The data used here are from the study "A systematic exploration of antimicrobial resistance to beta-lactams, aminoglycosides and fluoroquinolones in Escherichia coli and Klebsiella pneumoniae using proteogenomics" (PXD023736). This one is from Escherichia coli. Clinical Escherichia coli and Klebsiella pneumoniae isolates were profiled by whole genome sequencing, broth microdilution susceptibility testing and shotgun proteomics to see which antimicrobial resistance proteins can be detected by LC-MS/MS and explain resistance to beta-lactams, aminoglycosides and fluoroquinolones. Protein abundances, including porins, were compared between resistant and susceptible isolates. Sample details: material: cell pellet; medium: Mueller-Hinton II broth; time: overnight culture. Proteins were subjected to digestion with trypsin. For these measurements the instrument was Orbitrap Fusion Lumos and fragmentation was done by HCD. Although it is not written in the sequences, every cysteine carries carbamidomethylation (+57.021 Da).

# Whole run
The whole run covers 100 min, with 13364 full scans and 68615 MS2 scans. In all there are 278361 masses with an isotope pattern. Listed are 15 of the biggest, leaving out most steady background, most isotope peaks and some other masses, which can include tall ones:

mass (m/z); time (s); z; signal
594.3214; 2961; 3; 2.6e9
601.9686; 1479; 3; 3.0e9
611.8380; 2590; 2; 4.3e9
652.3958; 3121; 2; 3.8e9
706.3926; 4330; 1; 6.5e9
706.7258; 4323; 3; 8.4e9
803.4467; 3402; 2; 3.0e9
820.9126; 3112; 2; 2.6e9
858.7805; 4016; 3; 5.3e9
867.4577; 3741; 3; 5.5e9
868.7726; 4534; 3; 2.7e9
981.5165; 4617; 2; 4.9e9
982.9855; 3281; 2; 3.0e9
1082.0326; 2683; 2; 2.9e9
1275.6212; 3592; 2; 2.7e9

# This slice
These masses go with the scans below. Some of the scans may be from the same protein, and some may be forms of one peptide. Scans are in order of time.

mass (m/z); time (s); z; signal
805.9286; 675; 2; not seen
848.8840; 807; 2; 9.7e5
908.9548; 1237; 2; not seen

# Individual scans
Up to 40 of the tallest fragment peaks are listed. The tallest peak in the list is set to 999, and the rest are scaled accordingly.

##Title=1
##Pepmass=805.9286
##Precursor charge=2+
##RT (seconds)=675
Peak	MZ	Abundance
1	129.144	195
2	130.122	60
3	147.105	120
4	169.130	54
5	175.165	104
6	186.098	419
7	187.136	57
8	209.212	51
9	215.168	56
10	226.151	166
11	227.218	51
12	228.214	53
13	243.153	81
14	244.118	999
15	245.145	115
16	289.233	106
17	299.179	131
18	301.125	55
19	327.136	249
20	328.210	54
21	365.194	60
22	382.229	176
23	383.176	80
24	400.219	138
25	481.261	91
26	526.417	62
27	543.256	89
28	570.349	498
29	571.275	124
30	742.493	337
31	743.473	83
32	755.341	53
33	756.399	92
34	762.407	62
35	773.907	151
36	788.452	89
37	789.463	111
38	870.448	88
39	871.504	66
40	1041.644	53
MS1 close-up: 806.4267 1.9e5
Candidate peptides:
- ANITVNKNSVPNDPK (prob. 90%)
Protein: Serine hydroxymethyltransferase (glyA, Q8XA55)
Peak identities: {"y2-H2O": 226.151, "b3": 299.179, "b4": 400.219, "b5-H2O": 481.261, "y7": 756.399, "y8": 870.448}

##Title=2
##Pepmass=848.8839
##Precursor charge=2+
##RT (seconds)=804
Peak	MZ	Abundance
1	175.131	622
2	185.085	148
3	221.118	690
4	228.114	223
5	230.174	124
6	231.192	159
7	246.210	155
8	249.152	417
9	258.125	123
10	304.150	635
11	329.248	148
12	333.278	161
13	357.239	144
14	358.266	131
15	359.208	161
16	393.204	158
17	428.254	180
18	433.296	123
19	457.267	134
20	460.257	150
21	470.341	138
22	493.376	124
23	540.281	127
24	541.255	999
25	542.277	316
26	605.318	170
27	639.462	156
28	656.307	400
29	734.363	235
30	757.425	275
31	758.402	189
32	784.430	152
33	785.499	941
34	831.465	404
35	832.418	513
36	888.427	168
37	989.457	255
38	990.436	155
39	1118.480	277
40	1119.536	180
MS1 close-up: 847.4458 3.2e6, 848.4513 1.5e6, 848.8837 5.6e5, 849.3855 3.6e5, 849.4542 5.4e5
Candidate peptides:
- TFTTQETMTN(+0.98)AHSAR (prob. 45%)
- TFTTQETMTNAHSAR(+0.98) (prob. 10%)
These differ only in where the modification sits.
Protein: Glucose-6-phosphate isomerase (pgi, P0A6T2), if the peptide is right
Peak identities under the best match: {"y6": 656.307, "y8": 888.427, "y9": 989.457, "y10": 1118.480}

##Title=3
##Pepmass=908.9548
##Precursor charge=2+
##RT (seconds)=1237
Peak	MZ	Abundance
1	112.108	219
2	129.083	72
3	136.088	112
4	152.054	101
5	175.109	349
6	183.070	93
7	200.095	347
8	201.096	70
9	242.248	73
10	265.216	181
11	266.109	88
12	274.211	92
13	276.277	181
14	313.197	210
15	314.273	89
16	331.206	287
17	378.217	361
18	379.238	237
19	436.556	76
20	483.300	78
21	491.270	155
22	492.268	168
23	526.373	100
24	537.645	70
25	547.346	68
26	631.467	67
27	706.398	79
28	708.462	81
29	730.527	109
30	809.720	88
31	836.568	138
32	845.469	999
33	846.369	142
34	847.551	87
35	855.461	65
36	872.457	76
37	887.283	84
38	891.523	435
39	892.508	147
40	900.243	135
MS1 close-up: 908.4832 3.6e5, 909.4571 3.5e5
Candidate peptides:
- AQLSTIESDEVTPDRR (prob. 60%)
Protein: Translocation and assembly module subunit TamA (tamA, P0ADE5), if the peptide is right
Peak identities: {"b2-NH3": 183.070, "b2": 200.095, "b2 isotope": 201.096, "b3": 313.197, "y7-NH3": 855.461, "y7": 872.457}

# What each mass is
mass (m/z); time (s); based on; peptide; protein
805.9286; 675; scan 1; ANITVNKNSVPNDPK; glyA
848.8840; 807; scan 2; TFTTQETMTN(+0.98)AHSAR (only a guess); pgi, if the peptide is right
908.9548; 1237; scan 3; AQLSTIESDEVTPDRR (uncertain); tamA, if the peptide is right